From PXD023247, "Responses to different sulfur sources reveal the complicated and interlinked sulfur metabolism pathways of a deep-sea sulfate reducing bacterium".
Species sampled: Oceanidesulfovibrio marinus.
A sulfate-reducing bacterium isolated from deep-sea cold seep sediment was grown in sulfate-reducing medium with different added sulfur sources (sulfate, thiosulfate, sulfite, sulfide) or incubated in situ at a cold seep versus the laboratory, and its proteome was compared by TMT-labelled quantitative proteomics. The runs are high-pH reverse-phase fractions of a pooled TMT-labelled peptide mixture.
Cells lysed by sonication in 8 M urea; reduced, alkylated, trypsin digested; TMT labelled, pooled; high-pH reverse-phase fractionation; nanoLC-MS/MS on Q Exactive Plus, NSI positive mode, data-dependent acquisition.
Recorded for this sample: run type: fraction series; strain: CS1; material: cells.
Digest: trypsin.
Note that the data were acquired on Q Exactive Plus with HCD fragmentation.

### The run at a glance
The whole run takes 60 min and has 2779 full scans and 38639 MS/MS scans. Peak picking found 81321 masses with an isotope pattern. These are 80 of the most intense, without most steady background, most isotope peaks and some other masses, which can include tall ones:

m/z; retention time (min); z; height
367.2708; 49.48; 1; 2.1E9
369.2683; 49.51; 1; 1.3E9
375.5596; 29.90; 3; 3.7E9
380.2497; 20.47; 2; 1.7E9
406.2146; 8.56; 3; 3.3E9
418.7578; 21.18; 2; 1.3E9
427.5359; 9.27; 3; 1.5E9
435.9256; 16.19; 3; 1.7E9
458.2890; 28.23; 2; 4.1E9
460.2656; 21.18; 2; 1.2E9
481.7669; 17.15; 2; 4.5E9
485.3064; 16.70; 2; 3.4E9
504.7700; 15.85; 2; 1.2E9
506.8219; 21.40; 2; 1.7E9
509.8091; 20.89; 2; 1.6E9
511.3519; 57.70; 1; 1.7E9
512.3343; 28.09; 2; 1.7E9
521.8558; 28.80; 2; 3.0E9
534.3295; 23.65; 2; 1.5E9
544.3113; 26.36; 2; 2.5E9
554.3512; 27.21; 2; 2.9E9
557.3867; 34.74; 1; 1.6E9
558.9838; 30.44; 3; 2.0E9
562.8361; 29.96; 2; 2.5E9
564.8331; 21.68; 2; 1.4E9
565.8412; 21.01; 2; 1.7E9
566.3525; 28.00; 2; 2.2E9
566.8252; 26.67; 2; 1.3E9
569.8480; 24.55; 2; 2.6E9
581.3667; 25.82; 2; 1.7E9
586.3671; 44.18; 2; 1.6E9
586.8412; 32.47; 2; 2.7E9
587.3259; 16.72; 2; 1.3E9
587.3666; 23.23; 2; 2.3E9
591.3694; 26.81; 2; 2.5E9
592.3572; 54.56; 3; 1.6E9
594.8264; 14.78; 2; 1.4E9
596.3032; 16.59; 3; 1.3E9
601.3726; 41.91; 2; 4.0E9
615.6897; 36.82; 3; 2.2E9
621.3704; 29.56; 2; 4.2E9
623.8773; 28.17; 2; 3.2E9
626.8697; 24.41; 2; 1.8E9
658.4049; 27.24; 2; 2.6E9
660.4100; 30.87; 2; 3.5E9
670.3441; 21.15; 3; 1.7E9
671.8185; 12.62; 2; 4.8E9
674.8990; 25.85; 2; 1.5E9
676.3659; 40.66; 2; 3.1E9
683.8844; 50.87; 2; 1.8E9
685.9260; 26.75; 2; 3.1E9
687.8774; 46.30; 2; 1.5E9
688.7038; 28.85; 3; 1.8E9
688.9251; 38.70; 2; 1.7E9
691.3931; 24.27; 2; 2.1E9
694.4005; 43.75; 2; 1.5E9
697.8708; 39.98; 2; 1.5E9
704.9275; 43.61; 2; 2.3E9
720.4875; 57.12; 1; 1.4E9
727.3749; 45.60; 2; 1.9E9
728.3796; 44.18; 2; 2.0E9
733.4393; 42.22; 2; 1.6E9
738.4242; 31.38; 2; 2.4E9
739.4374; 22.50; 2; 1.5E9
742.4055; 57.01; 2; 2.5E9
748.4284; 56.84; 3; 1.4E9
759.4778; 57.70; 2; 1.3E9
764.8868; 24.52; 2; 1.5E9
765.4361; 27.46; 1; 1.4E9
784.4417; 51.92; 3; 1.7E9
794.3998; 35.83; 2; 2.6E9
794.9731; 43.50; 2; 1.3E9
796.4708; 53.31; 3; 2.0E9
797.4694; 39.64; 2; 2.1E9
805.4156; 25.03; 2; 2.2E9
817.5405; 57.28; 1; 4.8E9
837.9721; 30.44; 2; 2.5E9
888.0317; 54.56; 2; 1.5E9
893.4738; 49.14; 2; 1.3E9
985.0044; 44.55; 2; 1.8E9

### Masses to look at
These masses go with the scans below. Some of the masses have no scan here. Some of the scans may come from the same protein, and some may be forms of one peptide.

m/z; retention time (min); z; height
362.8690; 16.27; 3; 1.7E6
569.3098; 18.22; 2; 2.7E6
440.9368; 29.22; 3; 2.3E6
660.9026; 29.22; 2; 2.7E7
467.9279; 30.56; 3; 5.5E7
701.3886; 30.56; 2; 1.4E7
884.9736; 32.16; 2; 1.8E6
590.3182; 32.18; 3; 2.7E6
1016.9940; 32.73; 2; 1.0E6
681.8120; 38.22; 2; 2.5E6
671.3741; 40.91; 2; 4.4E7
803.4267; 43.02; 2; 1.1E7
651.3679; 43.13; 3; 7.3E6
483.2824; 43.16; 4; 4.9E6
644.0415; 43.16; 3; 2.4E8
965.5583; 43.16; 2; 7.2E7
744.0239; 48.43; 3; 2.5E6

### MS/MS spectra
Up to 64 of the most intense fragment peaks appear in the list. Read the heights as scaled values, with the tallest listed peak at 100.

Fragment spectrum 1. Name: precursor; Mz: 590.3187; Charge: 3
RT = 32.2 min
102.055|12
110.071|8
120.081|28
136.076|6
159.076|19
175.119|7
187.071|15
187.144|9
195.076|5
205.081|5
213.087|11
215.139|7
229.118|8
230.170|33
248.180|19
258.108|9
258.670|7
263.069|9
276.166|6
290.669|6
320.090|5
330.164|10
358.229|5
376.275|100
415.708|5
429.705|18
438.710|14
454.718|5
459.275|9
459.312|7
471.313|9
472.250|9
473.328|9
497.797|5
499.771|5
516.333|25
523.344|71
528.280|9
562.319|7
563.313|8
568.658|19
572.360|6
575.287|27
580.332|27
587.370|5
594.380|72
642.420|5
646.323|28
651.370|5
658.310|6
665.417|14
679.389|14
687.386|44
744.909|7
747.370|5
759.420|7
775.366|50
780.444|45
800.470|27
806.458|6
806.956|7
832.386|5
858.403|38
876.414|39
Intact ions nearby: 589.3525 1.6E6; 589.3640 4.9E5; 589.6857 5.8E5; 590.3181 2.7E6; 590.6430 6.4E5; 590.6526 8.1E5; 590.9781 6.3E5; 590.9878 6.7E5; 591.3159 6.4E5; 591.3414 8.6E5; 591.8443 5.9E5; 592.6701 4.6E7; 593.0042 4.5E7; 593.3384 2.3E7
Match: [+229.1629]-ETDAETLN[+0.9840]AAFK[+229.1629] (confident, 99%)
Peak assignments: 102.055: imm. E; 120.081: imm. F; 159.076: internal DA-CO; 187.071: internal DA; 187.144: internal TL-CO; 215.139: internal TL; 229.118: internal LN[+0.9840]; 230.170: tag ion; 258.108: internal N[+0.9840]AA; 330.164: internal TLN[+0.9840]; 376.275: y1; 523.344: y2; 575.287: b3; 594.380: y3; 646.323: b4; 665.417: y4; 747.370: a5; 775.366: b5; 780.444: y5; 858.403: b6-H2O; 876.414: b6

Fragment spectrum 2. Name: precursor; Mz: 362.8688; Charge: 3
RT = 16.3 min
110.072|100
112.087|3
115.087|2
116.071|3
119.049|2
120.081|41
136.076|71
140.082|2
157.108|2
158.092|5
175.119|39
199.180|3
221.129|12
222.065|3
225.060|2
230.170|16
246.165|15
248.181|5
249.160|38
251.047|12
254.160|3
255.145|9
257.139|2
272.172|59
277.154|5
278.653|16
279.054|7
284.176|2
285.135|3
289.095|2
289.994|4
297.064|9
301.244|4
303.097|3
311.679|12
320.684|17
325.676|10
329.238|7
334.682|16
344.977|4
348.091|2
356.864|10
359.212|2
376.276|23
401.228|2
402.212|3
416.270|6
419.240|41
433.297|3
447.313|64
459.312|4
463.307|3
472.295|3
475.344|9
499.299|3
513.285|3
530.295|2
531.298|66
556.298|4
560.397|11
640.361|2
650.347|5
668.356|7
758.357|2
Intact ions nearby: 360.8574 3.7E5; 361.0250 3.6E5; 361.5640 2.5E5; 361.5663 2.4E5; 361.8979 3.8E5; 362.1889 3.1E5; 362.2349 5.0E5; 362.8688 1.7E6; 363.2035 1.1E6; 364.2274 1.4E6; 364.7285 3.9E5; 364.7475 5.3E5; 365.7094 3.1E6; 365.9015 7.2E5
Match: [+229.1629]-VSDHFPR (confident, 99%)
Peak assignments: 110.072: imm. H; 112.087: imm. R-NH3; 120.081: imm. F; 157.108: y1-H2O; 158.092: y1-NH3; 175.119: y1; 230.170: tag ion; 254.160: y2-H2O; 255.145: y2-NH3; 257.139: internal HF-CO; 272.172: y2; 278.653: y4++; 285.135: internal HF; 301.244: a1; 325.676: b4-H2O++; 329.238: b1; 334.682: b4++; 356.864: prec-H2O+++; 401.228: y3-H2O; 402.212: y3-NH3; 416.270: b2; 419.240: y3; 513.285: b3-H2O; 531.298: b3; 556.298: y4; 640.361: a4; 650.347: b4-H2O; 668.356: b4; 758.357: y6

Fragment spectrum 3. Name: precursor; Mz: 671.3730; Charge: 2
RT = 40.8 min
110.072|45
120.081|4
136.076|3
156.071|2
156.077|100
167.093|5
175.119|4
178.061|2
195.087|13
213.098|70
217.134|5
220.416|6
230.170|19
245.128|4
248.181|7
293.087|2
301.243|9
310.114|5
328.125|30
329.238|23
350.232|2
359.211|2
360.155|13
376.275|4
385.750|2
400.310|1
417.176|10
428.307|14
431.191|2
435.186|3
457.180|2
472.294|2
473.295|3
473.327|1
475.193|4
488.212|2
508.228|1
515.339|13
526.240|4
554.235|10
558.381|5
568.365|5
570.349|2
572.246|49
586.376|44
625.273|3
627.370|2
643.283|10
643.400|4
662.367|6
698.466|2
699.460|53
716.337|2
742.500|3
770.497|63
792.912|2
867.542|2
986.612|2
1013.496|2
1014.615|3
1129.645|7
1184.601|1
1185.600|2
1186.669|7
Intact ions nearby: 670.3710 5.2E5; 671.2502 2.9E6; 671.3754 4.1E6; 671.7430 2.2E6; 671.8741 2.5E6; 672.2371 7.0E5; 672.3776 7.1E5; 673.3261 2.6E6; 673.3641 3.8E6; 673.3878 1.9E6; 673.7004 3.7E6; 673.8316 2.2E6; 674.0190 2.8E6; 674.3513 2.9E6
Match: [+229.1629]-VVSAIAPFDGH (confident, 99%)
Peak assignments: 110.072: imm. H; 120.081: imm. F; 156.077: y1; 195.087: y2-H2O; 213.098: y2; 217.134: internal PF-CO; 230.170: tag ion; 245.128: internal PF; 301.243: a1; 310.114: y3-H2O; 328.125: y3; 329.238: b1; 360.155: internal PFD; 400.310: a2; 417.176: internal PFDG; 428.307: b2; 431.191: internal APFD; 457.180: y4-H2O; 475.193: y4; 515.339: b3; 554.235: y5-H2O; 558.381: a4; 568.365: b4-H2O; 572.246: y5; 586.376: b4; 625.273: y6-H2O; 643.283: y6; 662.367: prec-H2O++; 699.460: b5; 742.500: a6; 770.497: b6; 867.542: b7; 1013.496: y10; 1014.615: b8; 1129.645: b9; 1186.669: b10

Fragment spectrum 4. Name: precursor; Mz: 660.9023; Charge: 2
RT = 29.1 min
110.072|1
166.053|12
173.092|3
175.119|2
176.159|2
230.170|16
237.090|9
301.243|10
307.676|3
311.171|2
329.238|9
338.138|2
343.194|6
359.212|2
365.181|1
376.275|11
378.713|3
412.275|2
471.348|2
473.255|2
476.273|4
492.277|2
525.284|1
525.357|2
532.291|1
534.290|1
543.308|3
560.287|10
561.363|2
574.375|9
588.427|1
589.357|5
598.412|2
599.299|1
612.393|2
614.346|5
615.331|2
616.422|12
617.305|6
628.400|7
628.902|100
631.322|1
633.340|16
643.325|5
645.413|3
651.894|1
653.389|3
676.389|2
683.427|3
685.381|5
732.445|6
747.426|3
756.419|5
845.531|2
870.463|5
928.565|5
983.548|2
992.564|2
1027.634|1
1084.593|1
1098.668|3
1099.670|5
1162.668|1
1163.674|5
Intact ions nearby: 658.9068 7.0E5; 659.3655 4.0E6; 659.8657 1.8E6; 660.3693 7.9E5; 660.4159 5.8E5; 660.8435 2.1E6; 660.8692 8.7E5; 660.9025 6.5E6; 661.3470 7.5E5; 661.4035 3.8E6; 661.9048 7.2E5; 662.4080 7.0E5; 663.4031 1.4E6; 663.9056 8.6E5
Match: [+229.1629]-VM[+15.9949]ISAPTK[+229.1629] (confident, 99%)
Peak assignments: 230.170: tag ion; 301.243: a1; 329.238: b1; 376.275: y1; 412.275: b2-CH4SO; 476.273: b2; 525.357: b3-CH4SO; 561.363: a3; 574.375: y3; 589.357: b3; 612.393: b4-CH4SO; 628.902: prec-CH4SO++; 645.413: y4; 651.894: prec-H2O++; 676.389: b4; 683.427: b5-CH4SO; 732.445: y5; 747.426: b5; 845.531: y6; 928.565: y7-CH4SO; 992.564: y7

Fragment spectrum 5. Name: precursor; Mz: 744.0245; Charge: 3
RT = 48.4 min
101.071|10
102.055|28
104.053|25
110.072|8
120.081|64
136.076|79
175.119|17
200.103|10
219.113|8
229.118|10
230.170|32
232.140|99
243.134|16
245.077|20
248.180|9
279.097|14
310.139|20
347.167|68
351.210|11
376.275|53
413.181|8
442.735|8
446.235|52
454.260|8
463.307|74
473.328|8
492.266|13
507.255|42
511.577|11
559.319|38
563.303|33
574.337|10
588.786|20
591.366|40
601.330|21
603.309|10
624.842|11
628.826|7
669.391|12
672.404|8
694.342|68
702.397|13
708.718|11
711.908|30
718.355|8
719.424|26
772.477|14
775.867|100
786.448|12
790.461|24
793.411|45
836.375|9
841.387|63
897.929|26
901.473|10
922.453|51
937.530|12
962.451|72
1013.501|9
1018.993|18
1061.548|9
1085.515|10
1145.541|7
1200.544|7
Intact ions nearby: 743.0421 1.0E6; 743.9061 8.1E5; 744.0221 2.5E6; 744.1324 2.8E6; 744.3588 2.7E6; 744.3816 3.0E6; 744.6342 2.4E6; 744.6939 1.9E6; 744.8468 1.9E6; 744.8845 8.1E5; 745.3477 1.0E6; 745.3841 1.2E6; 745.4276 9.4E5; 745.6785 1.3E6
Match: [+229.1629]-FDAMVEYDEDNLIVN[+0.9840]GR (confident, 99%)
Peak assignments: 102.055: imm. E; 104.053: imm. M; 120.081: imm. F; 136.076: imm. Y; 175.119: y1; 229.118: internal VE; 230.170: tag ion; 232.140: y2; 245.077: internal DE; 279.097: internal YD; 347.167: y3; 446.235: y4; 492.266: b2; 559.319: y5; 563.303: b3; 672.404: y6; 694.342: b4; 786.448: y7; 793.411: b5; 901.473: y8; 922.453: b6; 1085.515: b7; 1145.541: y10; 1200.544: b8

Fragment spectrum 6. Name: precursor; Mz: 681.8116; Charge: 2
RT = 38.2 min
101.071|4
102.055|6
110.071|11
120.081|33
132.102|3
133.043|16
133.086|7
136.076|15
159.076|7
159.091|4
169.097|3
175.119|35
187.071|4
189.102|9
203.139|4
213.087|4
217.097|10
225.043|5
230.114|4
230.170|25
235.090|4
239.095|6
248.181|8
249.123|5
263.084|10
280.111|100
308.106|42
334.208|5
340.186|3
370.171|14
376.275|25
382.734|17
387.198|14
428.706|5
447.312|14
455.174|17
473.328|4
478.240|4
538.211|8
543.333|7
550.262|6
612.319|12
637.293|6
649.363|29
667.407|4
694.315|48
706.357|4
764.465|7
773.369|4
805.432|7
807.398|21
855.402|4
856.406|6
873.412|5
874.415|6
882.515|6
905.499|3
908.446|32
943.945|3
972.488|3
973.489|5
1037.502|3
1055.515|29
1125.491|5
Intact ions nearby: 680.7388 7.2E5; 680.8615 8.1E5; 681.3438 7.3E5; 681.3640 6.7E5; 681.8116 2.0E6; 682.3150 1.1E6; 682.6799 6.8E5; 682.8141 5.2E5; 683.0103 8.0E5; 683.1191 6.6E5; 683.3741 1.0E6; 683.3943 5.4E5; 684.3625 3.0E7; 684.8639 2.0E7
Match: C[+57.0215]FFTLGSYPDR (confident, 99%)
Peak assignments: 120.081: imm. F; 133.043: a1; 136.076: imm. Y; 175.119: y1; 213.087: internal PD; 249.123: internal FT; 280.111: a2; 308.106: b2; 370.171: y3-NH3; 387.198: y3; 455.174: b3; 538.211: b4-H2O; 550.262: y4; 637.293: y5; 694.315: y6; 807.398: y7; 908.446: y8; 1037.502: y9-H2O; 1055.515: y9

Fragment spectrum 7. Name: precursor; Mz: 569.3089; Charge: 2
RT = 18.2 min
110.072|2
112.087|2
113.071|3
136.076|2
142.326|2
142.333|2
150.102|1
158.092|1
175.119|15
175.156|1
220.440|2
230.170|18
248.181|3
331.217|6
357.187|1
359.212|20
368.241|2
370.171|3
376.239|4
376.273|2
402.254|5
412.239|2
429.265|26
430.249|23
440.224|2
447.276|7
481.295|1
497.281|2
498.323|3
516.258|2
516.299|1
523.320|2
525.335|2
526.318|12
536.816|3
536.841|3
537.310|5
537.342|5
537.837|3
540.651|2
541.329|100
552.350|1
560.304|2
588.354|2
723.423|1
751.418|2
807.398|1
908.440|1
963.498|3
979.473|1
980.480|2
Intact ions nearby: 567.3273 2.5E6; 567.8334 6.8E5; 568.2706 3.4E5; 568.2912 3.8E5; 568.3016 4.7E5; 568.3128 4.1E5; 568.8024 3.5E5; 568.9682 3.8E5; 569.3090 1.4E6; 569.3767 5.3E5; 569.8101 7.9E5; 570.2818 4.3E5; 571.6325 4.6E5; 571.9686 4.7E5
Match: [+229.1629]-TLGSYPDR (possible, 60%); else something else (possible, 40%)
Peak assignments: 112.087: imm. R-NH3; 136.076: imm. Y; 158.092: y1-NH3; 175.119: y1; 230.170: tag ion; 331.217: b1; 370.171: y3-NH3; 560.304: prec-H2O++; 588.354: b4; 723.423: a5; 751.418: b5; 807.398: y7; 963.498: b7

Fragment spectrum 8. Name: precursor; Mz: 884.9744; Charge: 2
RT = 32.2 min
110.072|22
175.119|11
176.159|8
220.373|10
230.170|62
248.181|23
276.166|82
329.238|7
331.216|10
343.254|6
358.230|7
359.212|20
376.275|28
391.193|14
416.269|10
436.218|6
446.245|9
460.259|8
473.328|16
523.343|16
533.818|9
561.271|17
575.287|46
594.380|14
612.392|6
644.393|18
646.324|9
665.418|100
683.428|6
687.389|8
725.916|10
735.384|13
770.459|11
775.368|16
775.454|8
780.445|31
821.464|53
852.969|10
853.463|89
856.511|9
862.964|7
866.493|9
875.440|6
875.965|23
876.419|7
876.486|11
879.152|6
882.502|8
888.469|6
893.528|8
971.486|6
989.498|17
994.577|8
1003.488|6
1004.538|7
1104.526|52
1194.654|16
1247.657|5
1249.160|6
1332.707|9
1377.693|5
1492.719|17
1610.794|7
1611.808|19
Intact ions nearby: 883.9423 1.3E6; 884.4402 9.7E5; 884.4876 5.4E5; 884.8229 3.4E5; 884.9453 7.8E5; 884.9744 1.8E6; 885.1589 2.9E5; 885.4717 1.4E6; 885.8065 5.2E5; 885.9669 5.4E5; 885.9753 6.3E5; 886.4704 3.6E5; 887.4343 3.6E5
Same neutral mass as scan 1, at another charge and at about the same time. Shared peaks include scan 1's b4, b5, b6, y1, y2, y3, y4 and y5.
Match: [+229.1629]-ETDAETLN[+0.9840]AAFK[+229.1629] (confident, 99%)
Peak assignments: 230.170: tag ion; 331.216: a1; 359.212: b1; 376.275: y1; 460.259: b2; 523.343: y2; 575.287: b3; 594.380: y3; 646.324: b4; 665.418: y4; 775.368: b5; 780.445: y5; 875.965: prec-H2O++; 876.419: b6; 893.528: y6; 971.486: b7-H2O; 989.498: b7; 994.577: y7; 1104.526: b8; 1194.654: y9

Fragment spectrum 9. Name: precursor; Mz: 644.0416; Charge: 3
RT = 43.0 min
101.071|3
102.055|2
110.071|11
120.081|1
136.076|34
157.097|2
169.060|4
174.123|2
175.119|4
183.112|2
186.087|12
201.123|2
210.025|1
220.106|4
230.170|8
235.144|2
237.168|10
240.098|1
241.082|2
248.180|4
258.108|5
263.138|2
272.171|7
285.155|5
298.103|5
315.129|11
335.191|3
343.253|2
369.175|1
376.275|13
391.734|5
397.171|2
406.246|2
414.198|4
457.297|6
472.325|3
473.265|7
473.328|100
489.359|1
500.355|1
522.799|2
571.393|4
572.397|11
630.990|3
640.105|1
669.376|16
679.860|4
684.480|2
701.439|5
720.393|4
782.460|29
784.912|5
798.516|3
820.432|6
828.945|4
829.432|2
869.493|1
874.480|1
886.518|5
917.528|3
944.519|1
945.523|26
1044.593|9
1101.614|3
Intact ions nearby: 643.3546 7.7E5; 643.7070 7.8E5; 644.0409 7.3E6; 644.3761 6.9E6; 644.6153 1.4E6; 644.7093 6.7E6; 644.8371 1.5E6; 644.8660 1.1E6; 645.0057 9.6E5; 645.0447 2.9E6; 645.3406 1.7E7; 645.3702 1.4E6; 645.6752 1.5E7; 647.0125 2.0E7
Match: [+229.1629]-LNPDLYVGQEVPK[+229.1629] (confident, 99%)
Peak assignments: 101.071: imm. Q; 102.055: imm. E; 136.076: imm. Y; 157.097: internal VG; 186.087: internal GQ; 230.170: tag ion; 235.144: internal YV-CO; 237.168: y2++; 240.098: internal QE-H2O; 258.108: internal QE; 263.138: internal YV; 285.155: internal VGQ; 315.129: internal GQE; 343.253: b1; 376.275: y1; 406.246: y5-H2O++; 414.198: internal VGQE; 457.297: b2; 473.328: y2; 572.397: y3; 669.376: b4; 701.439: y4; 782.460: b5; 869.493: y6-NH3; 886.518: y6; 917.528: a6; 945.523: b6; 1044.593: b7; 1101.614: b8

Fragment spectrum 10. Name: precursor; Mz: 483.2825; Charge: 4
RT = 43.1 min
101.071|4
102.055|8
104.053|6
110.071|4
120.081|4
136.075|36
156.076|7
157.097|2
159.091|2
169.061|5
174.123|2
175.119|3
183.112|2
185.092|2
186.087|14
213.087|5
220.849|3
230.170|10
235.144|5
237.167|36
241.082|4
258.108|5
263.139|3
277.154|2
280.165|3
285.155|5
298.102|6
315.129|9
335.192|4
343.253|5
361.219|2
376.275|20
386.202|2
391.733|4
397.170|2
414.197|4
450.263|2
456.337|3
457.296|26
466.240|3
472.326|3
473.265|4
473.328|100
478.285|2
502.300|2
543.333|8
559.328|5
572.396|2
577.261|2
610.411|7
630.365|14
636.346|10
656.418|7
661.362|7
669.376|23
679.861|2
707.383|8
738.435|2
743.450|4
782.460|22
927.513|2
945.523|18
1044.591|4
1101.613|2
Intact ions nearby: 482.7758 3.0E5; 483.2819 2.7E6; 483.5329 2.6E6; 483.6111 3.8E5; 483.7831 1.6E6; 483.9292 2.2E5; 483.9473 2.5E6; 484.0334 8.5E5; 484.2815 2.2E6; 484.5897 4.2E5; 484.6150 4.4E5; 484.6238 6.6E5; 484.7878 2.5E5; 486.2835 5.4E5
The same neutral mass as scan 9, in a different charge state and at about the same time. Recurring here: scan 9's b5, b6, b7, b8, y1, y2, y2++ and y3.
Match: [+229.1629]-LNPDLYVGQEVPK[+229.1629] (confident, 99%)
Peak assignments: 101.071: imm. Q; 102.055: imm. E; 136.075: imm. Y; 157.097: internal VG; 185.092: internal PD-CO; 186.087: internal GQ; 213.087: internal PD; 230.170: tag ion; 235.144: internal YV-CO; 237.167: y2++; 258.108: internal QE; 263.139: internal YV; 277.154: internal LY; 285.155: internal VGQ; 315.129: internal GQE; 343.253: b1; 376.275: y1; 414.197: internal VGQE; 457.296: b2; 473.328: y2; 572.396: y3; 669.376: b4; 782.460: b5; 927.513: b6-H2O; 945.523: b6; 1044.591: b7; 1101.613: b8
Likely co-fragmented peptide: [+229.1629]-LSEALAGLQYR [z=3] - 175.119: y1; 466.240: y3; 559.328: b3; 630.365: b4; 636.346: y5; 707.383: y6; 743.450: b5

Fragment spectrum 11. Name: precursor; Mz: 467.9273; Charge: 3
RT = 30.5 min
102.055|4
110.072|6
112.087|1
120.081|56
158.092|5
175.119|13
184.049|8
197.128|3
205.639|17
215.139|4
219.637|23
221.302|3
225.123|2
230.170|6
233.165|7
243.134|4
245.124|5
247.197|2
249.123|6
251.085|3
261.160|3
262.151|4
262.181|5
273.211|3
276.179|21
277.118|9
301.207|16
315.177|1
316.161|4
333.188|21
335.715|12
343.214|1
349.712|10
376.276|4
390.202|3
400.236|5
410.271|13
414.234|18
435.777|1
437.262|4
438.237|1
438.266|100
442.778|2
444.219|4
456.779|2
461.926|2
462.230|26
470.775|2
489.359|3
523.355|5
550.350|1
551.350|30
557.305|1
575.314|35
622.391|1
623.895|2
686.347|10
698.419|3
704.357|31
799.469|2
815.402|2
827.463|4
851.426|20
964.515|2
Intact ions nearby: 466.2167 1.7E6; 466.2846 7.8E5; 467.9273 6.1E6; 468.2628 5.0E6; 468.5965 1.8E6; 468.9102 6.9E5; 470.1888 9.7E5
Match: [+229.1629]-AHLFELEASR (confident, 99%)
Peak assignments: 102.055: imm. E; 110.072: imm. H; 112.087: imm. R-NH3; 120.081: imm. F; 158.092: y1-NH3; 175.119: y1; 215.139: internal EL-CO; 219.637: b2++; 225.123: internal EL-H2O; 230.170: tag ion; 233.165: internal LF-CO; 243.134: internal EL; 245.124: y2-NH3; 249.123: internal FE-CO; 261.160: internal LF; 262.151: y2; 273.211: a1; 276.179: b3++; 277.118: internal FE; 301.207: b1; 315.177: y3-H2O; 316.161: y3-NH3; 333.188: y3; 349.712: b4++; 390.202: internal LFE; 410.271: a2; 414.234: b5++; 438.266: b2; 444.219: y4-H2O; 461.926: prec-H2O+++; 462.230: y4; 470.775: b6++; 523.355: a3; 551.350: b3; 557.305: y5-H2O; 575.314: y5; 686.347: y6-H2O; 698.419: b4; 704.357: y6; 799.469: a5; 827.463: b5; 851.426: y7; 964.515: y8

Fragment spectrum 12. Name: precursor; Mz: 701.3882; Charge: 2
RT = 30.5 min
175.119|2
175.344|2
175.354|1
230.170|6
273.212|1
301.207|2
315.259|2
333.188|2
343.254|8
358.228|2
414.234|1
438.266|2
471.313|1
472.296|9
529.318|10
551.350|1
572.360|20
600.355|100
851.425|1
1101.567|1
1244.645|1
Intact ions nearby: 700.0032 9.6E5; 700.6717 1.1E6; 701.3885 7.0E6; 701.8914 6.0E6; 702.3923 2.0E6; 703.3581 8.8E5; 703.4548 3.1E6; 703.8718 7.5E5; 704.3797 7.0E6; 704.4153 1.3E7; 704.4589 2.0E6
Same neutral mass as scan 11, in a different charge state and at about the same time. The peaks in common include that scan's b1, b2, b3, b5++, y1, y3 and y7.
Match: [+229.1629]-AHLFELEASR (probable, 90%)
Peak assignments: 175.119: y1; 230.170: tag ion; 273.212: a1; 301.207: b1; 333.188: y3; 414.234: b5++; 438.266: b2; 551.350: b3; 851.425: y7; 1101.567: y9

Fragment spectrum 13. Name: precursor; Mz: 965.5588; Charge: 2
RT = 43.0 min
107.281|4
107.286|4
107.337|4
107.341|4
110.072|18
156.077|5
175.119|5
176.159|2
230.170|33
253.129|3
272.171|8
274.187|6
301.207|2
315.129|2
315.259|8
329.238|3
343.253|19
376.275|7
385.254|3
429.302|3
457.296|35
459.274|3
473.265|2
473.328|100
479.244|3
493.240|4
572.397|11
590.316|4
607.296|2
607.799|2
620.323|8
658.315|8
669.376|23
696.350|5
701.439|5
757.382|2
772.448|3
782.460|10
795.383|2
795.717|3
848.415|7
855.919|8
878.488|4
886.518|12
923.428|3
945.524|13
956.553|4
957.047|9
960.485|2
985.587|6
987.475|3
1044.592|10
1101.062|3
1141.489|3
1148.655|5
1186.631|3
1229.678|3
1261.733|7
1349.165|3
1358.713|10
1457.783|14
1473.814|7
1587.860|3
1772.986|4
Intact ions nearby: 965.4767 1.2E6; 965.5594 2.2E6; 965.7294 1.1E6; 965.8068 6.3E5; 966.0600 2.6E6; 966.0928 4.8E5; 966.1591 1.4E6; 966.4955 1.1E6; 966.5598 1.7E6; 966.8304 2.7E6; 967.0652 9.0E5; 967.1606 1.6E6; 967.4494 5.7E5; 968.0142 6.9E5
The same neutral mass as scan 9, in a different charge state and at about the same time. The peaks in common include scan 9's b5, b6, b7, y1, y2, y3, y4 and y6.
Match: [+229.1629]-LNPDLYVGQEVPK[+229.1629] (confident, 99%)
Peak assignments: 230.170: tag ion; 315.129: internal GQE; 315.259: a1; 343.253: b1; 376.275: y1; 429.302: a2; 457.296: b2; 473.328: y2; 572.397: y3; 669.376: b4; 701.439: y4; 782.460: b5; 886.518: y6; 945.524: b6; 956.553: prec-H2O++; 957.047: prec-NH3++; 985.587: y7; 1044.592: b7; 1148.655: y8; 1229.678: b9; 1261.733: y9; 1358.713: b10; 1457.783: b11; 1473.814: y11; 1587.860: y12

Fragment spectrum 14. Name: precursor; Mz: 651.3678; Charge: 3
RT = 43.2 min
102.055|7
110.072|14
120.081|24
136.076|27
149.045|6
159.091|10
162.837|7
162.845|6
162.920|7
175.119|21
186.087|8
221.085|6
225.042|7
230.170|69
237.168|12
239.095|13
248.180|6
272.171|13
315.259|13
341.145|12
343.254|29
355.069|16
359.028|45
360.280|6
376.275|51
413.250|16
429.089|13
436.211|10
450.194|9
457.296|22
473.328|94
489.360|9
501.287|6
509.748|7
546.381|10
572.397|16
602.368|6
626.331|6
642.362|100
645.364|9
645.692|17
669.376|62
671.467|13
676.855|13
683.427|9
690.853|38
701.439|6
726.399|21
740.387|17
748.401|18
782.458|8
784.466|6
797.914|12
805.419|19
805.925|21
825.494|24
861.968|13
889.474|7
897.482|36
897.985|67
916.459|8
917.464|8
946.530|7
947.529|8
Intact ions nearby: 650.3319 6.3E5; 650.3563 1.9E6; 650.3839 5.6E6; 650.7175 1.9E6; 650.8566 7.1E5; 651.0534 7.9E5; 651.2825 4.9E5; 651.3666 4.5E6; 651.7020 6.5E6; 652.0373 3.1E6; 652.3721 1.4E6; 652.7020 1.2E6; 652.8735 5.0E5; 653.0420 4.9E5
Compared with scan 13, this peptide measures about 21.98 Da heavier. The peaks in common include that scan's b1, b2, b4, b5, y1, y2 and y3.
Match: [+229.1629]-LNPDLYVGQEVPK[+229.1629] and a sodium ion in place of a proton (+21.982 Da), position not fixed by the fragments (probable, 90%)
Peak assignments: 136.076: imm. Y; 186.087: internal GQ; 230.170: tag ion; 237.168: y2++; 315.259: a1; 343.254: b1; 376.275: y1; 457.296: b2; 473.328: y2; 572.397: y3; 642.362: y9++; 645.364: prec-H2O+++; 645.692: prec-NH3+++; 669.376: b4; 748.401: y11++; 782.458: b5; 805.419: y12++; 805.925: y12++ isotope

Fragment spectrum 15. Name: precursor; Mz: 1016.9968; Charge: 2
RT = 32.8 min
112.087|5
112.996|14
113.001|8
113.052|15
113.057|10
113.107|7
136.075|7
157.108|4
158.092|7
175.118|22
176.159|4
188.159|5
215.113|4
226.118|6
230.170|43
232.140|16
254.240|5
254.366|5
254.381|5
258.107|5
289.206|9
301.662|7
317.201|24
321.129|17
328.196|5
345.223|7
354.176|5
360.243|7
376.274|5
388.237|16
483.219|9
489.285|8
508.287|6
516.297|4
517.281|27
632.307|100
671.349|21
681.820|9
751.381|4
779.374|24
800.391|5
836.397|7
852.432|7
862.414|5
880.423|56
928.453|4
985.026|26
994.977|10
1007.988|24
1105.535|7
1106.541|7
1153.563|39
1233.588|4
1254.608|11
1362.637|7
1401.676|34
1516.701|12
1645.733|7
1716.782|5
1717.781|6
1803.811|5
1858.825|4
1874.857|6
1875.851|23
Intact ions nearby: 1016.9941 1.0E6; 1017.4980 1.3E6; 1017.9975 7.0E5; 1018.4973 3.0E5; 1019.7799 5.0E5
Match: [+229.1629]-SAEDFTPQQEYYIGR (confident, 99%)
Peak assignments: 112.087: imm. R-NH3; 136.075: imm. Y; 157.108: y1-H2O; 158.092: y1-NH3; 175.118: y1; 215.113: y2-NH3; 226.118: internal PQ; 230.170: tag ion; 232.140: y2; 258.107: internal QE; 289.206: a1; 317.201: b1; 328.196: y3-NH3; 345.223: y3; 354.176: internal PQQ; 360.243: a2; 388.237: b2; 483.219: internal PQQE; 489.285: a3; 508.287: y4; 517.281: b3; 632.307: b4; 671.349: y5; 751.381: a5; 779.374: b5; 800.391: y6; 852.432: a6; 862.414: b6-H2O; 880.423: b6; 928.453: y7; 1007.988: prec-H2O++; 1105.535: b8; 1106.541: b8 isotope; 1153.563: y9; 1233.588: b9; 1254.608: y10; 1362.637: b10; 1401.676: y11; 1516.701: y12; 1645.733: y13; 1716.782: y14; 1717.781: y14 isotope

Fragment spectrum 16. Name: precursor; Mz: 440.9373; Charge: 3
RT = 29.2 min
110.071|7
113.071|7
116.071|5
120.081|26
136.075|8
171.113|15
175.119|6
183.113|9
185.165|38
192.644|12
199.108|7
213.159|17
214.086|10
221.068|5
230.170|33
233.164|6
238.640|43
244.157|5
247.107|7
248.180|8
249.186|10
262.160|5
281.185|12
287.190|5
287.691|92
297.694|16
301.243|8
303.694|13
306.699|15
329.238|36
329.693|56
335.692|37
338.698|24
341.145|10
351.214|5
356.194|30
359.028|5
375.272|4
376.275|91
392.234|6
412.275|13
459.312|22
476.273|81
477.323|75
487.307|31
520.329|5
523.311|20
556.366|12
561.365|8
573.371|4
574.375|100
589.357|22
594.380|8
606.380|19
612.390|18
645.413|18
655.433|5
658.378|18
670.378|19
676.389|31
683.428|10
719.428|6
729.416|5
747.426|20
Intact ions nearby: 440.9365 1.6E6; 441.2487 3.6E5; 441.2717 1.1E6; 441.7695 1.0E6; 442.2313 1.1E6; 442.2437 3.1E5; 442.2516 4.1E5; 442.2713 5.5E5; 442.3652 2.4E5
The same neutral mass as scan 4, in a different charge state and at about the same time. Recurring here: that scan's b1, b2, b3, b4, b5, y1, y3 and y4.
Match: [+229.1629]-VM[+15.9949]ISAPTK[+229.1629] (confident, 99%)
Peak assignments: 171.113: internal PT-CO; 199.108: internal PT; 230.170: tag ion; 287.691: y3++; 301.243: a1; 329.238: b1; 376.275: y1; 412.275: b2-CH4SO; 459.312: y2-H2O; 476.273: b2; 477.323: y2; 556.366: y3-H2O; 561.365: a3; 574.375: y3; 589.357: b3; 612.390: b4-CH4SO; 645.413: y4; 658.378: b4-H2O; 676.389: b4; 683.428: b5-CH4SO; 719.428: a5; 729.416: b5-H2O; 747.426: b5

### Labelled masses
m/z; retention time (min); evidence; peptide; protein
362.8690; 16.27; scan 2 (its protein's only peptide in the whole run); [+229.1629]-VSDHFPR; 4Fe-4S dicluster domain-containing protein (A0A6P1ZD44) (rests on one peptide)
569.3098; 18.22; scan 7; [+229.1629]-TLGSYPDR (uncertain); HlyD family efflux transporter periplasmic adaptor subunit (A0A6P1ZES9), if the peptide is right
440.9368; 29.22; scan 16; [+229.1629]-VM[+15.9949]ISAPTK[+229.1629]; gap
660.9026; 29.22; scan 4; [+229.1629]-VM[+15.9949]ISAPTK[+229.1629]; gap
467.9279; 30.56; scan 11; [+229.1629]-AHLFELEASR; HlyD family efflux transporter periplasmic adaptor subunit (A0A6P1ZES9)
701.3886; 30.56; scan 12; [+229.1629]-AHLFELEASR; HlyD family efflux transporter periplasmic adaptor subunit (A0A6P1ZES9)
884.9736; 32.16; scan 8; [+229.1629]-ETDAETLN[+0.9840]AAFK[+229.1629]; gap
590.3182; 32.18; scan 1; [+229.1629]-ETDAETLN[+0.9840]AAFK[+229.1629]; gap
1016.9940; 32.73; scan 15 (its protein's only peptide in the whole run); [+229.1629]-SAEDFTPQQEYYIGR; Peptidase M48 (A0ABX6NH11) (rests on one peptide)
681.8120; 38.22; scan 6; C[+57.0215]FFTLGSYPDR; HlyD family efflux transporter periplasmic adaptor subunit (A0A6P1ZES9)
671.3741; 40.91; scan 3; [+229.1629]-VVSAIAPFDGH; HlyD family efflux transporter periplasmic adaptor subunit (A0A6P1ZES9)
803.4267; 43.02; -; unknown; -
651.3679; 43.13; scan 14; [+229.1629]-LNPDLYVGQEVPK[+229.1629] with a sodium ion in place of a proton (+21.982 Da); the site is not settled; HlyD family efflux transporter periplasmic adaptor subunit (A0A6P1ZES9)
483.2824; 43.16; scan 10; [+229.1629]-LNPDLYVGQEVPK[+229.1629]; HlyD family efflux transporter periplasmic adaptor subunit (A0A6P1ZES9)
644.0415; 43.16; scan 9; [+229.1629]-LNPDLYVGQEVPK[+229.1629]; HlyD family efflux transporter periplasmic adaptor subunit (A0A6P1ZES9)
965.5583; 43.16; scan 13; [+229.1629]-LNPDLYVGQEVPK[+229.1629]; HlyD family efflux transporter periplasmic adaptor subunit (A0A6P1ZES9)
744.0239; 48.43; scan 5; [+229.1629]-FDAMVEYDEDNLIVN[+0.9840]GR; gap

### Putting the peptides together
- Scans 1, 4, 5, 8 and 16: 3 peptides of Glyceraldehyde-3-phosphate dehydrogenase (gap, A0A6P1ZG86). These scans cover residues 54-70, 117-124 and 252-263 of its 331 residues.
- Scans 3, 6, 9, 10, 11, 12, 13 and 14: 4 peptides of HlyD family efflux transporter periplasmic adaptor subunit (DQK91_13225, A0A6P1ZES9). These scans cover residues 250-260, 264-276, 293-302 and 309-319 of its 368 residues. Scan 7 may belong here too.